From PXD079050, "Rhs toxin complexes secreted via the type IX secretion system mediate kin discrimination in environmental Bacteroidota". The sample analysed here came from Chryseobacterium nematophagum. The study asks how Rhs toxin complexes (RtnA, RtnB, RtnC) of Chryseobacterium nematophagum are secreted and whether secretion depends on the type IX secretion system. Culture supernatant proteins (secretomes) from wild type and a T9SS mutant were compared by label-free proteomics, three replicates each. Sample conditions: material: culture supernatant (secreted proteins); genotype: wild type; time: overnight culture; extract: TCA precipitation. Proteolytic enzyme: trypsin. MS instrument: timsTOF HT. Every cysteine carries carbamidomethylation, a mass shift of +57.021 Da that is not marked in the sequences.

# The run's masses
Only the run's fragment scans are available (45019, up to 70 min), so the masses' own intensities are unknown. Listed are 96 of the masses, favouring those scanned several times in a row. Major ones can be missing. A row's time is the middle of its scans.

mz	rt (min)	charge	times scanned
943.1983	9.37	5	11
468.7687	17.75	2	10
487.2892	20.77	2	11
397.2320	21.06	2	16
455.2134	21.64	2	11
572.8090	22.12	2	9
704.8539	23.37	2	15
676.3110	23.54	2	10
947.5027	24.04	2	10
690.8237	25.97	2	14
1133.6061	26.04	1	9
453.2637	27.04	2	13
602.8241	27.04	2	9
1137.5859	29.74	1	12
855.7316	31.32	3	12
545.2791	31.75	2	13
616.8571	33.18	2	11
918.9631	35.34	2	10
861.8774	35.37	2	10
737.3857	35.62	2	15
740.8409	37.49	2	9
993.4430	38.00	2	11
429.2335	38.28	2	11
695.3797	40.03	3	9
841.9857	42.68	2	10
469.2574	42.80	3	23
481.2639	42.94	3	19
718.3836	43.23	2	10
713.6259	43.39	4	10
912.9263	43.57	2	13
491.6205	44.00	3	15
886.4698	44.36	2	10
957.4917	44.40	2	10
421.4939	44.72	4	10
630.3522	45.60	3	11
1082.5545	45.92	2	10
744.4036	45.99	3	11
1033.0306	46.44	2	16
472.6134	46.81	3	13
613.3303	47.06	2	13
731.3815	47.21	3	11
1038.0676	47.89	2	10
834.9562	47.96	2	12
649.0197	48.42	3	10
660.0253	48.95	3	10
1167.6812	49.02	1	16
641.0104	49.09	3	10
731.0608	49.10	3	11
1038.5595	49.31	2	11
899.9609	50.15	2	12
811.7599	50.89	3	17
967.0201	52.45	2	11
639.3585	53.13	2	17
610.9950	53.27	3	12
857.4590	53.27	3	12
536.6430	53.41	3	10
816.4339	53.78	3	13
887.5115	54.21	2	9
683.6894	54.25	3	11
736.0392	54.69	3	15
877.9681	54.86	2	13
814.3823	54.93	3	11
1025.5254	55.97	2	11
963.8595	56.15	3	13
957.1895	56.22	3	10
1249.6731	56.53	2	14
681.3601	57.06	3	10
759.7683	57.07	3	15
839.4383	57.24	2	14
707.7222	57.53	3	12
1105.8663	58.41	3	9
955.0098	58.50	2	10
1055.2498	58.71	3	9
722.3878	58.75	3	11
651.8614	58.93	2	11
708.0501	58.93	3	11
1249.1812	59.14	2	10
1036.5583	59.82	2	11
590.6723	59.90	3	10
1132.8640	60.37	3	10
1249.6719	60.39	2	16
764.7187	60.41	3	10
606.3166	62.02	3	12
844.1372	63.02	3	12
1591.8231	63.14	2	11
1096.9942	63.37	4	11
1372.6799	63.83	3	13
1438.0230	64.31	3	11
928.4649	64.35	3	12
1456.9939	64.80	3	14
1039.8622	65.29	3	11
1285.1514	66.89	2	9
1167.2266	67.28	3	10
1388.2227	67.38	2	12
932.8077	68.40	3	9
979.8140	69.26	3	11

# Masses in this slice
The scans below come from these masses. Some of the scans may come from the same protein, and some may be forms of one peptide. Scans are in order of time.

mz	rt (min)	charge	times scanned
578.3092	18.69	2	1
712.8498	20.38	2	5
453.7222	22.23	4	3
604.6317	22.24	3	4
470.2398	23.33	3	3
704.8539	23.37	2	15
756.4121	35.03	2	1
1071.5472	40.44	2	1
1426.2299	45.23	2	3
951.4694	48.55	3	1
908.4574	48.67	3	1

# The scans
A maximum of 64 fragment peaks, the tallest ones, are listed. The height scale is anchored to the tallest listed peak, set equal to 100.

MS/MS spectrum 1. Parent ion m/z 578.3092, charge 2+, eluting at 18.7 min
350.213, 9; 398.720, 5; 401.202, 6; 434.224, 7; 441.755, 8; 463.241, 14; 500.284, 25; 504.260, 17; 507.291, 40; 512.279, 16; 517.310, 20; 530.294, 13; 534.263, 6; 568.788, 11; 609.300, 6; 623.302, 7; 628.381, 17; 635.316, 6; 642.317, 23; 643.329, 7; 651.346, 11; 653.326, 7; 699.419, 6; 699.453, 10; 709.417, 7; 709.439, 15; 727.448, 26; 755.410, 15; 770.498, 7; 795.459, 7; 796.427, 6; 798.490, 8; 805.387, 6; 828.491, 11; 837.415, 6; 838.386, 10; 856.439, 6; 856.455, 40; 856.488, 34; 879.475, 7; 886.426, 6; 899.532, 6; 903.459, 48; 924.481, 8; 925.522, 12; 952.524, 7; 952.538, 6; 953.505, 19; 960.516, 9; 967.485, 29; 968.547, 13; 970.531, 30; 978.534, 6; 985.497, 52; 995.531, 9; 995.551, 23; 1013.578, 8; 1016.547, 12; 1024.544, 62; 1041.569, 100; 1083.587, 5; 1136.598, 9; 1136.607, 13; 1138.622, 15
Matches: {"AVETIHATEGK": 0.99}
Protein: KpsF/GutQ family sugar-phosphate isomerase (D1631_11925, A0A3M7TGF0)
Fragment annotation:
350.213, 9 ?; 398.720, 5 ?; 401.202, 6 b4; 434.224, 7 y4; 441.755, 8 ?; 463.241, 14 ?; 500.284, 25 ?; 504.260, 17 ?; 507.291, 40 ?; 512.279, 16 ?; 517.310, 20 ?; 530.294, 13 ?; 534.263, 6 ?; 568.788, 11 ?; 609.300, 6 ?; 623.302, 7 ?; 628.381, 17 ?; 635.316, 6 ?; 642.317, 23 y6; 643.329, 7 ?; 651.346, 11 b6; 653.326, 7 ?; 699.419, 6 ?; 699.453, 10 ?; 709.417, 7 ?; 709.439, 15 ?; 727.448, 26 ?; 755.410, 15 y7; 770.498, 7 ?; 795.459, 7 ?; 796.427, 6 ?; 798.490, 8 ?; 805.387, 6 ?; 828.491, 11 ?; 837.415, 6 ?; 838.386, 10 ?; 856.439, 6 ?; 856.455, 40 y8; 856.488, 34 ?; 879.475, 7 ?; 886.426, 6 ?; 899.532, 6 ?; 903.459, 48 ?; 924.481, 8 ?; 925.522, 12 ?; 952.524, 7 ?; 952.538, 6 ?; 953.505, 19 ?; 960.516, 9 ?; 967.485, 29 y9-H2O; 968.547, 13 ?; 970.531, 30 ?; 978.534, 6 ?; 985.497, 52 y9; 995.531, 9 ?; 995.551, 23 ?; 1013.578, 8 ?; 1016.547, 12 ?; 1024.544, 62 ?; 1041.569, 100 ?; 1083.587, 5 ?; 1136.598, 9 ?; 1136.607, 13 ?; 1138.622, 15 ?

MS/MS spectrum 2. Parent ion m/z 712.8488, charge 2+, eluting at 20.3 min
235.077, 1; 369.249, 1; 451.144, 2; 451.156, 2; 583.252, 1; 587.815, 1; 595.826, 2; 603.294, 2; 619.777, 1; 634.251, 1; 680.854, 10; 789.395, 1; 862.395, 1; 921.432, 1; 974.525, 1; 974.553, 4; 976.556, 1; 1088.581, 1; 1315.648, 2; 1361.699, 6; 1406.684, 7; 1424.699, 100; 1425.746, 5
Matches: {"M[Oxidation]STDPSKVSTIDK": 0.90}
Protein: DUF4843 domain-containing protein (D1632_03605, A0A3M7LHJ0)
Fragment annotation:
235.077, 1 b2; 369.249, 1 ?; 451.144, 2 b4; 451.156, 2 ?; 583.252, 1 ?; 587.815, 1 ?; 595.826, 2 y11(2+); 603.294, 2 ?; 619.777, 1 ?; 634.251, 1 ?; 680.854, 10 parent-CH4SO(2+); 789.395, 1 ?; 862.395, 1 b8; 921.432, 1 ?; 974.525, 1 ?; 974.553, 4 y9; 976.556, 1 ?; 1088.581, 1 ?; 1315.648, 2 ?; 1361.699, 6 ?; 1406.684, 7 ?; 1424.699, 100 parent; 1425.746, 5 ?

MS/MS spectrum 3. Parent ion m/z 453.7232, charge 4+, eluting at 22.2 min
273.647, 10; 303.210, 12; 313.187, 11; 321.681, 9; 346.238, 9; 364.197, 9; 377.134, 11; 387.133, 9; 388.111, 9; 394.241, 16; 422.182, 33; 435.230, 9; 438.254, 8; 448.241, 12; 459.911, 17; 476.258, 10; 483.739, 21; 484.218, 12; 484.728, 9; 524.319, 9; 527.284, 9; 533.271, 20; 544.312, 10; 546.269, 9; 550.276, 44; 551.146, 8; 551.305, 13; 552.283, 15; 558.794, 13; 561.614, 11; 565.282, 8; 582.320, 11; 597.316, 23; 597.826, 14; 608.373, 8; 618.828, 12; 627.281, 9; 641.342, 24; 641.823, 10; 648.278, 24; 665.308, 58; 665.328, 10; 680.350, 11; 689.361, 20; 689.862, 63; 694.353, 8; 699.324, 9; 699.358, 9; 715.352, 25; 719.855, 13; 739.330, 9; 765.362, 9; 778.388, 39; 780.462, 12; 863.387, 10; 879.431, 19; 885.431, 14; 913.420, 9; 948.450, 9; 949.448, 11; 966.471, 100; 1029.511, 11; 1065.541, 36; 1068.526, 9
Matches: {"MSTDPSKVSTIDKCSR": 0.99}
Protein: DUF4843 domain-containing protein (D1632_03605, A0A3M7LHJ0)
Fragment annotation:
273.647, 10 ?; 303.210, 12 ?; 313.187, 11 int(PSK); 321.681, 9 ?; 346.238, 9 ?; 364.197, 9 ?; 377.134, 11 ?; 387.133, 9 ?; 388.111, 9 ?; 394.241, 16 ?; 422.182, 33 y3; 435.230, 9 ?; 438.254, 8 ?; 448.241, 12 ?; 459.911, 17 y12(3+); 476.258, 10 ?; 483.739, 21 y8(2+); 484.218, 12 ?; 484.728, 9 ?; 524.319, 9 ?; 527.284, 9 ?; 533.271, 20 y9(2+); 544.312, 10 ?; 546.269, 9 ?; 550.276, 44 y4; 551.146, 8 ?; 551.305, 13 ?; 552.283, 15 ?; 558.794, 13 ?; 561.614, 11 ?; 565.282, 8 b11-H2O(2+); 582.320, 11 ?; 597.316, 23 y10(2+); 597.826, 14 ?; 608.373, 8 ?; 618.828, 12 ?; 627.281, 9 ?; 641.342, 24 ?; 641.823, 10 ?; 648.278, 24 y5-NH3; 665.308, 58 y5; 665.328, 10 ?; 680.350, 11 y12-H2O(2+); 689.361, 20 y12(2+); 689.862, 63 ?; 694.353, 8 ?; 699.324, 9 ?; 699.358, 9 ?; 715.352, 25 ?; 719.855, 13 ?; 739.330, 9 ?; 765.362, 9 ?; 778.388, 39 y6; 780.462, 12 ?; 863.387, 10 ?; 879.431, 19 y7; 885.431, 14 ?; 913.420, 9 ?; 948.450, 9 y8-H2O; 949.448, 11 y8-NH3; 966.471, 100 y8; 1029.511, 11 ?; 1065.541, 36 y9; 1068.526, 9 ?

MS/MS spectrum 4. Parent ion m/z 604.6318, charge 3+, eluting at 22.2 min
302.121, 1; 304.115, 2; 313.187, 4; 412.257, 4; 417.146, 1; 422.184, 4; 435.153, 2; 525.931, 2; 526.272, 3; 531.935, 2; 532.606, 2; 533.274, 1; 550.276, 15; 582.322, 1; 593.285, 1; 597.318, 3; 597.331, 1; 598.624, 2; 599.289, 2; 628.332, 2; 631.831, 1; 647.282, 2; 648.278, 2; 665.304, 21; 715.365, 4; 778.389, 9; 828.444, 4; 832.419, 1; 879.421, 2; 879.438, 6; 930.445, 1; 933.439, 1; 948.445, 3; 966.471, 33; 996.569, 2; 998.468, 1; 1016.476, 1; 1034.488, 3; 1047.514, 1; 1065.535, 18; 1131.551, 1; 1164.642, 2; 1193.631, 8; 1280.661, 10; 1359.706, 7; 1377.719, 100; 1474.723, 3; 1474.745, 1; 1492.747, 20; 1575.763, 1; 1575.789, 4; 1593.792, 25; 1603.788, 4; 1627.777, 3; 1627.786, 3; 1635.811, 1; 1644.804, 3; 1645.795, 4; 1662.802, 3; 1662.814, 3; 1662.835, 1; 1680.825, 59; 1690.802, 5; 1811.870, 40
Same neutral mass as scan 3, at another charge and at about the same time. Recurring here: scan 3's y4, y5, y6, y7, y8, y9, y9(2+) and y10(2+).
Matches: {"MSTDPSKVSTIDKCSR": 0.99}
Protein: DUF4843 domain-containing protein (D1632_03605, A0A3M7LHJ0)
Fragment annotation:
302.121, 1 b3-H2O; 304.115, 2 int(STD); 313.187, 4 int(PSK); 412.257, 4 int(PSKV); 417.146, 1 b4-H2O; 422.184, 4 y3; 435.153, 2 b4; 525.931, 2 ?; 526.272, 3 ?; 531.935, 2 y14(3+); 532.606, 2 ?; 533.274, 1 y9(2+); 550.276, 15 y4; 582.322, 1 ?; 593.285, 1 ?; 597.318, 3 y10(2+); 597.331, 1 ?; 598.624, 2 parent-H2O(3+); 599.289, 2 ?; 628.332, 2 ?; 631.831, 1 y11-H2O(2+); 647.282, 2 ?; 648.278, 2 y5-NH3; 665.304, 21 y5; 715.365, 4 ?; 778.389, 9 y6; 828.444, 4 ?; 832.419, 1 ?; 879.421, 2 ?; 879.438, 6 y7; 930.445, 1 ?; 933.439, 1 b9; 948.445, 3 ?; 966.471, 33 y8; 996.569, 2 ?; 998.468, 1 ?; 1016.476, 1 b10-H2O; 1034.488, 3 b10; 1047.514, 1 y9-H2O; 1065.535, 18 y9; 1131.551, 1 ?; 1164.642, 2 ?; 1193.631, 8 y10; 1280.661, 10 y11; 1359.706, 7 y12-H2O; 1377.719, 100 y12; 1474.723, 3 y13-H2O; 1474.745, 1 ?; 1492.747, 20 y13; 1575.763, 1 ?; 1575.789, 4 y14-H2O; 1593.792, 25 y14; 1603.788, 4 ?; 1627.777, 3 ?; 1627.786, 3 ?; 1635.811, 1 ?; 1644.804, 3 ?; 1645.795, 4 ?; 1662.802, 3 ?; 1662.814, 3 y15-H2O; 1662.835, 1 ?; 1680.825, 59 y15; 1690.802, 5 ?; 1811.870, 40 parent

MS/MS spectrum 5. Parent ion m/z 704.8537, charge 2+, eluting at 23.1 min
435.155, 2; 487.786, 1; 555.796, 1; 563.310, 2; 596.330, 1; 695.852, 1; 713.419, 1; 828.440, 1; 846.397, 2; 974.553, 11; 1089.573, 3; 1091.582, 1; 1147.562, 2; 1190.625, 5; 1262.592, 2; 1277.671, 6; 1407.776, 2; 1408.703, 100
Relative to scan 2, this peptide measures about 15.99 Da lighter. Shared peaks include scan 2's y9. Shifted by that mass: that scan's b4 to 435.155, b8 to 846.397.
Matches: {"MSTDPSKVSTIDK": 0.99}
Protein: DUF4843 domain-containing protein (D1632_03605, A0A3M7LHJ0)
Fragment annotation:
435.155, 2 b4; 487.786, 1 y9(2+); 555.796, 1 ?; 563.310, 2 y5; 596.330, 1 ?; 695.852, 1 parent-H2O(2+); 713.419, 1 ?; 828.440, 1 ?; 846.397, 2 b8; 974.553, 11 y9; 1089.573, 3 y10; 1091.582, 1 ?; 1147.562, 2 b11; 1190.625, 5 y11; 1262.592, 2 b12; 1277.671, 6 y12; 1407.776, 2 ?; 1408.703, 100 parent

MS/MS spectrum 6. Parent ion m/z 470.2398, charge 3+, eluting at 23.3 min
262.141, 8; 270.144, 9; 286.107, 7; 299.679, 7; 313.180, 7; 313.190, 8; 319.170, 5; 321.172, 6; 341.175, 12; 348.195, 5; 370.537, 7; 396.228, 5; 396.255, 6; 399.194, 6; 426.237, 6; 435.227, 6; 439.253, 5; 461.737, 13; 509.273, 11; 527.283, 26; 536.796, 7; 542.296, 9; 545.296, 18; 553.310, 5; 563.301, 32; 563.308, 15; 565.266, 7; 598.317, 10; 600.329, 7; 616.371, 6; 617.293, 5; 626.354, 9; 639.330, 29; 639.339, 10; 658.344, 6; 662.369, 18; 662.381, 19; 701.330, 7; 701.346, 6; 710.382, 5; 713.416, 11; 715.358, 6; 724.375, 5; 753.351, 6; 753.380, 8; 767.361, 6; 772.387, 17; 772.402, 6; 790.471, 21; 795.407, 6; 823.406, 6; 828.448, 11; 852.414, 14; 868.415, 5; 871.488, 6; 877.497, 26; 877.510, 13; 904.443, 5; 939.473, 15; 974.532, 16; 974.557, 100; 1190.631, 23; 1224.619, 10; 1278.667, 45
The same neutral mass as scan 5, at another charge and at about the same time. The peaks in common include that scan's y5, y9 and y11.
Matches: {"MSTDPSKVSTIDK": 0.99}
Protein: DUF4843 domain-containing protein (D1632_03605, A0A3M7LHJ0)
Fragment annotation:
262.141, 8 y2; 270.144, 9 ?; 286.107, 7 ?; 299.679, 7 ?; 313.180, 7 ?; 313.190, 8 ?; 319.170, 5 ?; 321.172, 6 ?; 341.175, 12 ?; 348.195, 5 ?; 370.537, 7 ?; 396.228, 5 ?; 396.255, 6 ?; 399.194, 6 ?; 426.237, 6 ?; 435.227, 6 ?; 439.253, 5 y8(2+); 461.737, 13 ?; 509.273, 11 ?; 527.283, 26 ?; 536.796, 7 ?; 542.296, 9 ?; 545.296, 18 y10(2+); 553.310, 5 ?; 563.301, 32 y5; 563.308, 15 ?; 565.266, 7 ?; 598.317, 10 ?; 600.329, 7 ?; 616.371, 6 ?; 617.293, 5 ?; 626.354, 9 ?; 639.330, 29 y12(2+); 639.339, 10 ?; 658.344, 6 ?; 662.369, 18 y6; 662.381, 19 ?; 701.330, 7 ?; 701.346, 6 ?; 710.382, 5 ?; 713.416, 11 ?; 715.358, 6 ?; 724.375, 5 ?; 753.351, 6 ?; 753.380, 8 ?; 767.361, 6 ?; 772.387, 17 ?; 772.402, 6 ?; 790.471, 21 y7; 795.407, 6 ?; 823.406, 6 ?; 828.448, 11 ?; 852.414, 14 ?; 868.415, 5 ?; 871.488, 6 ?; 877.497, 26 y8; 877.510, 13 ?; 904.443, 5 ?; 939.473, 15 ?; 974.532, 16 ?; 974.557, 100 y9; 1190.631, 23 y11; 1224.619, 10 ?; 1278.667, 45 ?

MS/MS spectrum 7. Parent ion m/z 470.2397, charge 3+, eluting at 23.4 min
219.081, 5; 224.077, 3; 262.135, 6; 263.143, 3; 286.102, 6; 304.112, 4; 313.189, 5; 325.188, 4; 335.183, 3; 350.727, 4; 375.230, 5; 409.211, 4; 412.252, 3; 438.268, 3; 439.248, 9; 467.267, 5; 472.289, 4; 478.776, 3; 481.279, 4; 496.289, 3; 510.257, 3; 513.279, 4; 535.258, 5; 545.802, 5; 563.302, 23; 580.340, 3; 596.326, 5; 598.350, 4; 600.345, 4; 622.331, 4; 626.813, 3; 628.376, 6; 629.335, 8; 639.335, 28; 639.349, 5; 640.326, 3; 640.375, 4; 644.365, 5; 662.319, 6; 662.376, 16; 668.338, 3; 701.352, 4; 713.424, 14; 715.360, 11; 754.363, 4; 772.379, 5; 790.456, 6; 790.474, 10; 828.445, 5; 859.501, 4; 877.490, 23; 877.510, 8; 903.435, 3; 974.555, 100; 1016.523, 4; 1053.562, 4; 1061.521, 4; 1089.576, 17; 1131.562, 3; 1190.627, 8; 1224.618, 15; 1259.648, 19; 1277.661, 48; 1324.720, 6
The same precursor as scan 6 and at about the same time. Shared peaks include that scan's y5, y6, y7, y8, y8(2+), y9, y11 and y12(2+).
Matches: {"MSTDPSKVSTIDK": 0.99}
Protein: DUF4843 domain-containing protein (D1632_03605, A0A3M7LHJ0)
Fragment annotation:
219.081, 5 b2; 224.077, 3 ?; 262.135, 6 y2; 263.143, 3 ?; 286.102, 6 int(STD-H2O); 304.112, 4 int(STD); 313.189, 5 int(PSK); 325.188, 4 ?; 335.183, 3 ?; 350.727, 4 ?; 375.230, 5 y3; 409.211, 4 ?; 412.252, 3 ?; 438.268, 3 ?; 439.248, 9 y8(2+); 467.267, 5 ?; 472.289, 4 ?; 478.776, 3 y9-H2O(2+); 481.279, 4 ?; 496.289, 3 ?; 510.257, 3 ?; 513.279, 4 ?; 535.258, 5 ?; 545.802, 5 ?; 563.302, 23 y5; 580.340, 3 ?; 596.326, 5 ?; 598.350, 4 ?; 600.345, 4 ?; 622.331, 4 ?; 626.813, 3 ?; 628.376, 6 ?; 629.335, 8 ?; 639.335, 28 y12(2+); 639.349, 5 ?; 640.326, 3 ?; 640.375, 4 ?; 644.365, 5 y6-H2O; 662.319, 6 ?; 662.376, 16 y6; 668.338, 3 ?; 701.352, 4 ?; 713.424, 14 ?; 715.360, 11 ?; 754.363, 4 ?; 772.379, 5 ?; 790.456, 6 ?; 790.474, 10 y7; 828.445, 5 ?; 859.501, 4 y8-H2O; 877.490, 23 y8; 877.510, 8 ?; 903.435, 3 ?; 974.555, 100 y9; 1016.523, 4 ?; 1053.562, 4 ?; 1061.521, 4 ?; 1089.576, 17 y10; 1131.562, 3 ?; 1190.627, 8 y11; 1224.618, 15 ?; 1259.648, 19 y12-H2O; 1277.661, 48 y12; 1324.720, 6 ?

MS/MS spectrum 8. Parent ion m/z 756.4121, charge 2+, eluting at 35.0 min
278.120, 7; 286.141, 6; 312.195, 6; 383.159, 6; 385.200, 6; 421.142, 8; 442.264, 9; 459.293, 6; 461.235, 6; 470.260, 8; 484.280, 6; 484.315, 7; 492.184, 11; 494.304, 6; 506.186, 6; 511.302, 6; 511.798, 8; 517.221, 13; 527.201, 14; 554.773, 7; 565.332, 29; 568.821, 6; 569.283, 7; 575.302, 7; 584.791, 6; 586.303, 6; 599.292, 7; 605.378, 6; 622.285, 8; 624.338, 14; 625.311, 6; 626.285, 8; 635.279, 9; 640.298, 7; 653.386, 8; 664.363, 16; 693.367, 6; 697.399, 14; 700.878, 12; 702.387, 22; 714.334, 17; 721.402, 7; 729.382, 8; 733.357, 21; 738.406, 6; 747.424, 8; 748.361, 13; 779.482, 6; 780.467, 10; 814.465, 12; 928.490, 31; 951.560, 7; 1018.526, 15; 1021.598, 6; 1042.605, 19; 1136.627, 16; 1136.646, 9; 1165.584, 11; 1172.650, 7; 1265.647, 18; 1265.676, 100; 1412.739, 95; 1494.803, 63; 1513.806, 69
Matches: {"VFEDNKTLAFTVK": 0.99}
Protein: S9 family peptidase (D1632_05005, A0A3M7LE73)
Fragment annotation:
278.120, 7 ?; 286.141, 6 ?; 312.195, 6 ?; 383.159, 6 ?; 385.200, 6 ?; 421.142, 8 ?; 442.264, 9 ?; 459.293, 6 ?; 461.235, 6 ?; 470.260, 8 ?; 484.280, 6 ?; 484.315, 7 ?; 492.184, 11 ?; 494.304, 6 y4; 506.186, 6 int(FEDN); 511.302, 6 y9(2+); 511.798, 8 ?; 517.221, 13 ?; 527.201, 14 ?; 554.773, 7 ?; 565.332, 29 y5; 568.821, 6 y10(2+); 569.283, 7 ?; 575.302, 7 ?; 584.791, 6 ?; 586.303, 6 ?; 599.292, 7 ?; 605.378, 6 ?; 622.285, 8 ?; 624.338, 14 y11-H2O(2+); 625.311, 6 b11-NH3(2+); 626.285, 8 ?; 635.279, 9 ?; 640.298, 7 ?; 653.386, 8 ?; 664.363, 16 ?; 693.367, 6 ?; 697.399, 14 ?; 700.878, 12 ?; 702.387, 22 ?; 714.334, 17 ?; 721.402, 7 ?; 729.382, 8 ?; 733.357, 21 b6; 738.406, 6 ?; 747.424, 8 ?; 748.361, 13 ?; 779.482, 6 y7; 780.467, 10 ?; 814.465, 12 ?; 928.490, 31 ?; 951.560, 7 ?; 1018.526, 15 b9; 1021.598, 6 y9; 1042.605, 19 ?; 1136.627, 16 y10; 1136.646, 9 ?; 1165.584, 11 b10; 1172.650, 7 ?; 1265.647, 18 ?; 1265.676, 100 y11; 1412.739, 95 y12; 1494.803, 63 ?; 1513.806, 69 ?

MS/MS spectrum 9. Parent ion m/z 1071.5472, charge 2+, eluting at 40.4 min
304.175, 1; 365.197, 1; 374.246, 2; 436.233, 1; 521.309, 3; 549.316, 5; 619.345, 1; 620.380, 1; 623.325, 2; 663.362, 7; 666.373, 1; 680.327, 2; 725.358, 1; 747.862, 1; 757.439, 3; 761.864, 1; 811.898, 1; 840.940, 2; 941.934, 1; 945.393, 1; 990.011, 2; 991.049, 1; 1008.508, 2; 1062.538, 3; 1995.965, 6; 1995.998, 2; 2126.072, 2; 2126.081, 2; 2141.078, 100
Matches: {"YPMAGEASHQVTLHVFNIK": 0.90}
Protein: S9 family peptidase (D1632_05005, A0A3M7LE73)
Fragment annotation:
304.175, 1 ?; 365.197, 1 ?; 374.246, 2 y3; 436.233, 1 ?; 521.309, 3 y4; 549.316, 5 ?; 619.345, 1 ?; 620.380, 1 y5; 623.325, 2 ?; 663.362, 7 ?; 666.373, 1 ?; 680.327, 2 ?; 725.358, 1 ?; 747.862, 1 ?; 757.439, 3 y6; 761.864, 1 b14(2+); 811.898, 1 ?; 840.940, 2 ?; 941.934, 1 b17(2+); 945.393, 1 ?; 990.011, 2 y18(2+); 991.049, 1 ?; 1008.508, 2 ?; 1062.538, 3 parent-H2O(2+); 1995.965, 6 b18; 1995.998, 2 ?; 2126.072, 2 ?; 2126.081, 2 ?; 2141.078, 100 ?

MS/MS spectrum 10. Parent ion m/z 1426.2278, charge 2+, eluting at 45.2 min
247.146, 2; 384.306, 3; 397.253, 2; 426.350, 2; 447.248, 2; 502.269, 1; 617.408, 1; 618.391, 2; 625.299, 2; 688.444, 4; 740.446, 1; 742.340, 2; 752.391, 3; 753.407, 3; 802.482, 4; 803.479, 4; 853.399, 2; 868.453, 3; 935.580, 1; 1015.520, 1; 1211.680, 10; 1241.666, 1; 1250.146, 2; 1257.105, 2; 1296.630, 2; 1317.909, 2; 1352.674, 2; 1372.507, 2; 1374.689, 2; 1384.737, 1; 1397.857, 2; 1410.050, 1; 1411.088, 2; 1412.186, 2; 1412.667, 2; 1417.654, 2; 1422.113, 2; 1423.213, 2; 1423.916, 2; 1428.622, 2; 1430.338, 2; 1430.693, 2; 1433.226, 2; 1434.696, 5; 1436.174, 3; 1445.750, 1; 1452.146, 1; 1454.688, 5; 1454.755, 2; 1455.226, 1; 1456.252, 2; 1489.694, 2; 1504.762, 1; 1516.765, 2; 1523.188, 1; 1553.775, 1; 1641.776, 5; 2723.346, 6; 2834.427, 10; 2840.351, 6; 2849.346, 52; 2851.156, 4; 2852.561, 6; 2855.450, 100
Matches: {"KLVIYANYFVPQGQFTDDSGNPHIK": 0.90}
Protein: DUF4843 domain-containing protein (D1632_03605, A0A3M7LHJ0)
Fragment annotation:
247.146, 2 ?; 384.306, 3 ?; 397.253, 2 y3; 426.350, 2 ?; 447.248, 2 ?; 502.269, 1 ?; 617.408, 1 b5; 618.391, 2 ?; 625.299, 2 ?; 688.444, 4 b6; 740.446, 1 ?; 742.340, 2 ?; 752.391, 3 y7; 753.407, 3 ?; 802.482, 4 b7; 803.479, 4 b7 iso1; 853.399, 2 ?; 868.453, 3 ?; 935.580, 1 ?; 1015.520, 1 ?; 1211.680, 10 b10; 1241.666, 1 ?; 1250.146, 2 ?; 1257.105, 2 ?; 1296.630, 2 b23(2+); 1317.909, 2 ?; 1352.674, 2 ?; 1372.507, 2 ?; 1374.689, 2 ?; 1384.737, 1 ?; 1397.857, 2 ?; 1410.050, 1 ?; 1411.088, 2 ?; 1412.186, 2 ?; 1412.667, 2 ?; 1417.654, 2 ?; 1422.113, 2 ?; 1423.213, 2 ?; 1423.916, 2 ?; 1428.622, 2 ?; 1430.338, 2 ?; 1430.693, 2 ?; 1433.226, 2 ?; 1434.696, 5 ?; 1436.174, 3 ?; 1445.750, 1 ?; 1452.146, 1 ?; 1454.688, 5 ?; 1454.755, 2 ?; 1455.226, 1 ?; 1456.252, 2 ?; 1489.694, 2 ?; 1504.762, 1 ?; 1516.765, 2 ?; 1523.188, 1 ?; 1553.775, 1 ?; 1641.776, 5 ?; 2723.346, 6 y24; 2834.427, 10 ?; 2840.351, 6 ?; 2849.346, 52 ?; 2851.156, 4 ?; 2852.561, 6 ?; 2855.450, 100 ?

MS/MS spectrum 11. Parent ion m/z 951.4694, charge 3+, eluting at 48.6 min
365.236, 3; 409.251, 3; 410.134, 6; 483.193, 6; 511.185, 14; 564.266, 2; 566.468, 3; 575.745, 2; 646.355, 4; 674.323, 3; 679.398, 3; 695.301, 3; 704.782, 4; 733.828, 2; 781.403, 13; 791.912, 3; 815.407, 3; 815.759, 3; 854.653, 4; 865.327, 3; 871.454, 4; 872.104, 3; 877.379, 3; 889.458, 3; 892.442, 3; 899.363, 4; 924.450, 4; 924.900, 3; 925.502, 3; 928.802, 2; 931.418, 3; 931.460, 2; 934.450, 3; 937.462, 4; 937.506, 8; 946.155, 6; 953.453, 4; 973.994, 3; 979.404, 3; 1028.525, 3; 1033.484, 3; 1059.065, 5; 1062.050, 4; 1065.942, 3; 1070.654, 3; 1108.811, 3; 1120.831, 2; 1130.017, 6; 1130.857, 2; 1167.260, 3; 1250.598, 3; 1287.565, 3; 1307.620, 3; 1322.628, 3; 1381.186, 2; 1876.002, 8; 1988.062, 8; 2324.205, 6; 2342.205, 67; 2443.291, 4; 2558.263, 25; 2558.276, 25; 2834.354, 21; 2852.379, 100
Matches: {"YMDTPQENPEGYATANLLDKVQNLK": 0.90}
Protein: S9 family peptidase (D1632_05005, A0A3M7LE73)
Fragment annotation:
365.236, 3 y6(2+); 409.251, 3 ?; 410.134, 6 b3; 483.193, 6 a4; 511.185, 14 b4; 564.266, 2 ?; 566.468, 3 ?; 575.745, 2 ?; 646.355, 4 ?; 674.323, 3 ?; 679.398, 3 ?; 695.301, 3 int(PQENPE); 704.782, 4 ?; 733.828, 2 ?; 781.403, 13 ?; 791.912, 3 ?; 815.407, 3 ?; 815.759, 3 ?; 854.653, 4 ?; 865.327, 3 b7; 871.454, 4 ?; 872.104, 3 ?; 877.379, 3 ?; 889.458, 3 ?; 892.442, 3 ?; 899.363, 4 ?; 924.450, 4 ?; 924.900, 3 ?; 925.502, 3 ?; 928.802, 2 ?; 931.418, 3 ?; 931.460, 2 ?; 934.450, 3 ?; 937.462, 4 ?; 937.506, 8 y17(2+); 946.155, 6 ?; 953.453, 4 ?; 973.994, 3 ?; 979.404, 3 ?; 1028.525, 3 ?; 1033.484, 3 ?; 1059.065, 5 y19(2+); 1062.050, 4 ?; 1065.942, 3 ?; 1070.654, 3 y9; 1108.811, 3 ?; 1120.831, 2 ?; 1130.017, 6 ?; 1130.857, 2 ?; 1167.260, 3 ?; 1250.598, 3 ?; 1287.565, 3 ?; 1307.620, 3 ?; 1322.628, 3 ?; 1381.186, 2 ?; 1876.002, 8 ?; 1988.062, 8 y18; 2324.205, 6 y21-H2O; 2342.205, 67 y21; 2443.291, 4 y22; 2558.263, 25 ?; 2558.276, 25 y23; 2834.354, 21 ?; 2852.379, 100 parent

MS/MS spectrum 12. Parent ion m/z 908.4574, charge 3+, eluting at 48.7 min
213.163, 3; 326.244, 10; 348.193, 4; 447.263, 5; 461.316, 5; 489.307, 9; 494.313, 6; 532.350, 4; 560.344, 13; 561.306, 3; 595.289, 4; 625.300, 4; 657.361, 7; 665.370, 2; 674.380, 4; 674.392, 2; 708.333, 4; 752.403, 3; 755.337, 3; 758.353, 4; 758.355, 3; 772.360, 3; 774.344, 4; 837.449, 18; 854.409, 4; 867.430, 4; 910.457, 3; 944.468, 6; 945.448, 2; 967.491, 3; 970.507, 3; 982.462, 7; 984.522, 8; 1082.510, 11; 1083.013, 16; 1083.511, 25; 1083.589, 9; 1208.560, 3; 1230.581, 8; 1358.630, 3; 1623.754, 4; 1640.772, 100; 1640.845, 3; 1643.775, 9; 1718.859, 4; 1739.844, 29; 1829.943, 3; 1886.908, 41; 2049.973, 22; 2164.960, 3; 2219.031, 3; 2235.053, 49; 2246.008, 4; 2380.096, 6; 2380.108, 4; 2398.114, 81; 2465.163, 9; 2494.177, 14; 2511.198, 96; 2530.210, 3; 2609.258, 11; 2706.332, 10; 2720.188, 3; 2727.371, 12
Relative to scan 10, the neutral mass is about 128.09 Da lighter. Recurring here: scan 10's y7. Shifted by that mass: scan 10's b5 to 489.307 (b4 here), b6 to 560.344 (b5 here), b7 to 674.392 (b6 here), b10 to 1083.589 (b9 here).
Matches: {"LVIYANYFVPQGQFTDDSGNPHIK": 0.99}
Protein: DUF4843 domain-containing protein (D1632_03605, A0A3M7LHJ0)
Fragment annotation:
213.163, 3 b2; 326.244, 10 b3; 348.193, 4 int(IYA); 447.263, 5 int(VIYA); 461.316, 5 a4; 489.307, 9 b4; 494.313, 6 y4; 532.350, 4 a5; 560.344, 13 b5; 561.306, 3 ?; 595.289, 4 ?; 625.300, 4 ?; 657.361, 7 b6-NH3; 665.370, 2 y6; 674.380, 4 ?; 674.392, 2 b6; 708.333, 4 y13(2+); 752.403, 3 y7; 755.337, 3 ?; 758.353, 4 ?; 758.355, 3 ?; 772.360, 3 y14(2+); 774.344, 4 ?; 837.449, 18 b7; 854.409, 4 ?; 867.430, 4 y8; 910.457, 3 ?; 944.468, 6 ?; 945.448, 2 ?; 967.491, 3 b8-NH3; 970.507, 3 ?; 982.462, 7 y9; 984.522, 8 b8; 1082.510, 11 y19(2+); 1083.013, 16 y19(2+) iso1; 1083.511, 25 y10; 1083.589, 9 b9; 1208.560, 3 ?; 1230.581, 8 y11; 1358.630, 3 y12; 1623.754, 4 y15-NH3; 1640.772, 100 y15; 1640.845, 3 b14; 1643.775, 9 ?; 1718.859, 4 ?; 1739.844, 29 y16; 1829.943, 3 ?; 1886.908, 41 y17; 2049.973, 22 y18; 2164.960, 3 ?; 2219.031, 3 ?; 2235.053, 49 y20; 2246.008, 4 ?; 2380.096, 6 y21-H2O; 2380.108, 4 ?; 2398.114, 81 y21; 2465.163, 9 ?; 2494.177, 14 y22-NH3; 2511.198, 96 y22; 2530.210, 3 ?; 2609.258, 11 ?; 2706.332, 10 ?; 2720.188, 3 ?; 2727.371, 12 ?

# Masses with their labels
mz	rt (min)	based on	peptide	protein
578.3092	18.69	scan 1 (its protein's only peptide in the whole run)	AVETIHATEGK	KpsF/GutQ family sugar-phosphate isomerase (A0A3M7TGF0) (rests on one peptide)
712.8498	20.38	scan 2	M[Oxidation]STDPSKVSTIDK	DUF4843 domain-containing protein (A0A3M7LHJ0)
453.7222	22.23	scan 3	MSTDPSKVSTIDKCSR	DUF4843 domain-containing protein (A0A3M7LHJ0)
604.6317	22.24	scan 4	MSTDPSKVSTIDKCSR	DUF4843 domain-containing protein (A0A3M7LHJ0)
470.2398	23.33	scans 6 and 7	MSTDPSKVSTIDK	DUF4843 domain-containing protein (A0A3M7LHJ0)
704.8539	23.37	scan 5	MSTDPSKVSTIDK	DUF4843 domain-containing protein (A0A3M7LHJ0)
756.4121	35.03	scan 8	VFEDNKTLAFTVK	S9 family peptidase (A0A3M7LE73)
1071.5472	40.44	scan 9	YPMAGEASHQVTLHVFNIK	S9 family peptidase (A0A3M7LE73)
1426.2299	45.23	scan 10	KLVIYANYFVPQGQFTDDSGNPHIK	DUF4843 domain-containing protein (A0A3M7LHJ0)
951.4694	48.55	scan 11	YMDTPQENPEGYATANLLDKVQNLK	S9 family peptidase (A0A3M7LE73)
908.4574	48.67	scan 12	LVIYANYFVPQGQFTDDSGNPHIK	DUF4843 domain-containing protein (A0A3M7LHJ0)

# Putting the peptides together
- Scans 2, 3, 4, 5, 6, 7, 10 and 12: 4 peptides of DUF4843 domain-containing protein (D1632_03605, A0A3M7LHJ0). These scans cover residues 228-268 of its 274 residues.
- Scans 8, 9 and 11: 3 peptides of S9 family peptidase (D1632_05005, A0A3M7LE73). These scans cover residues 139-151, 229-247 and 621-645 of its 712 residues.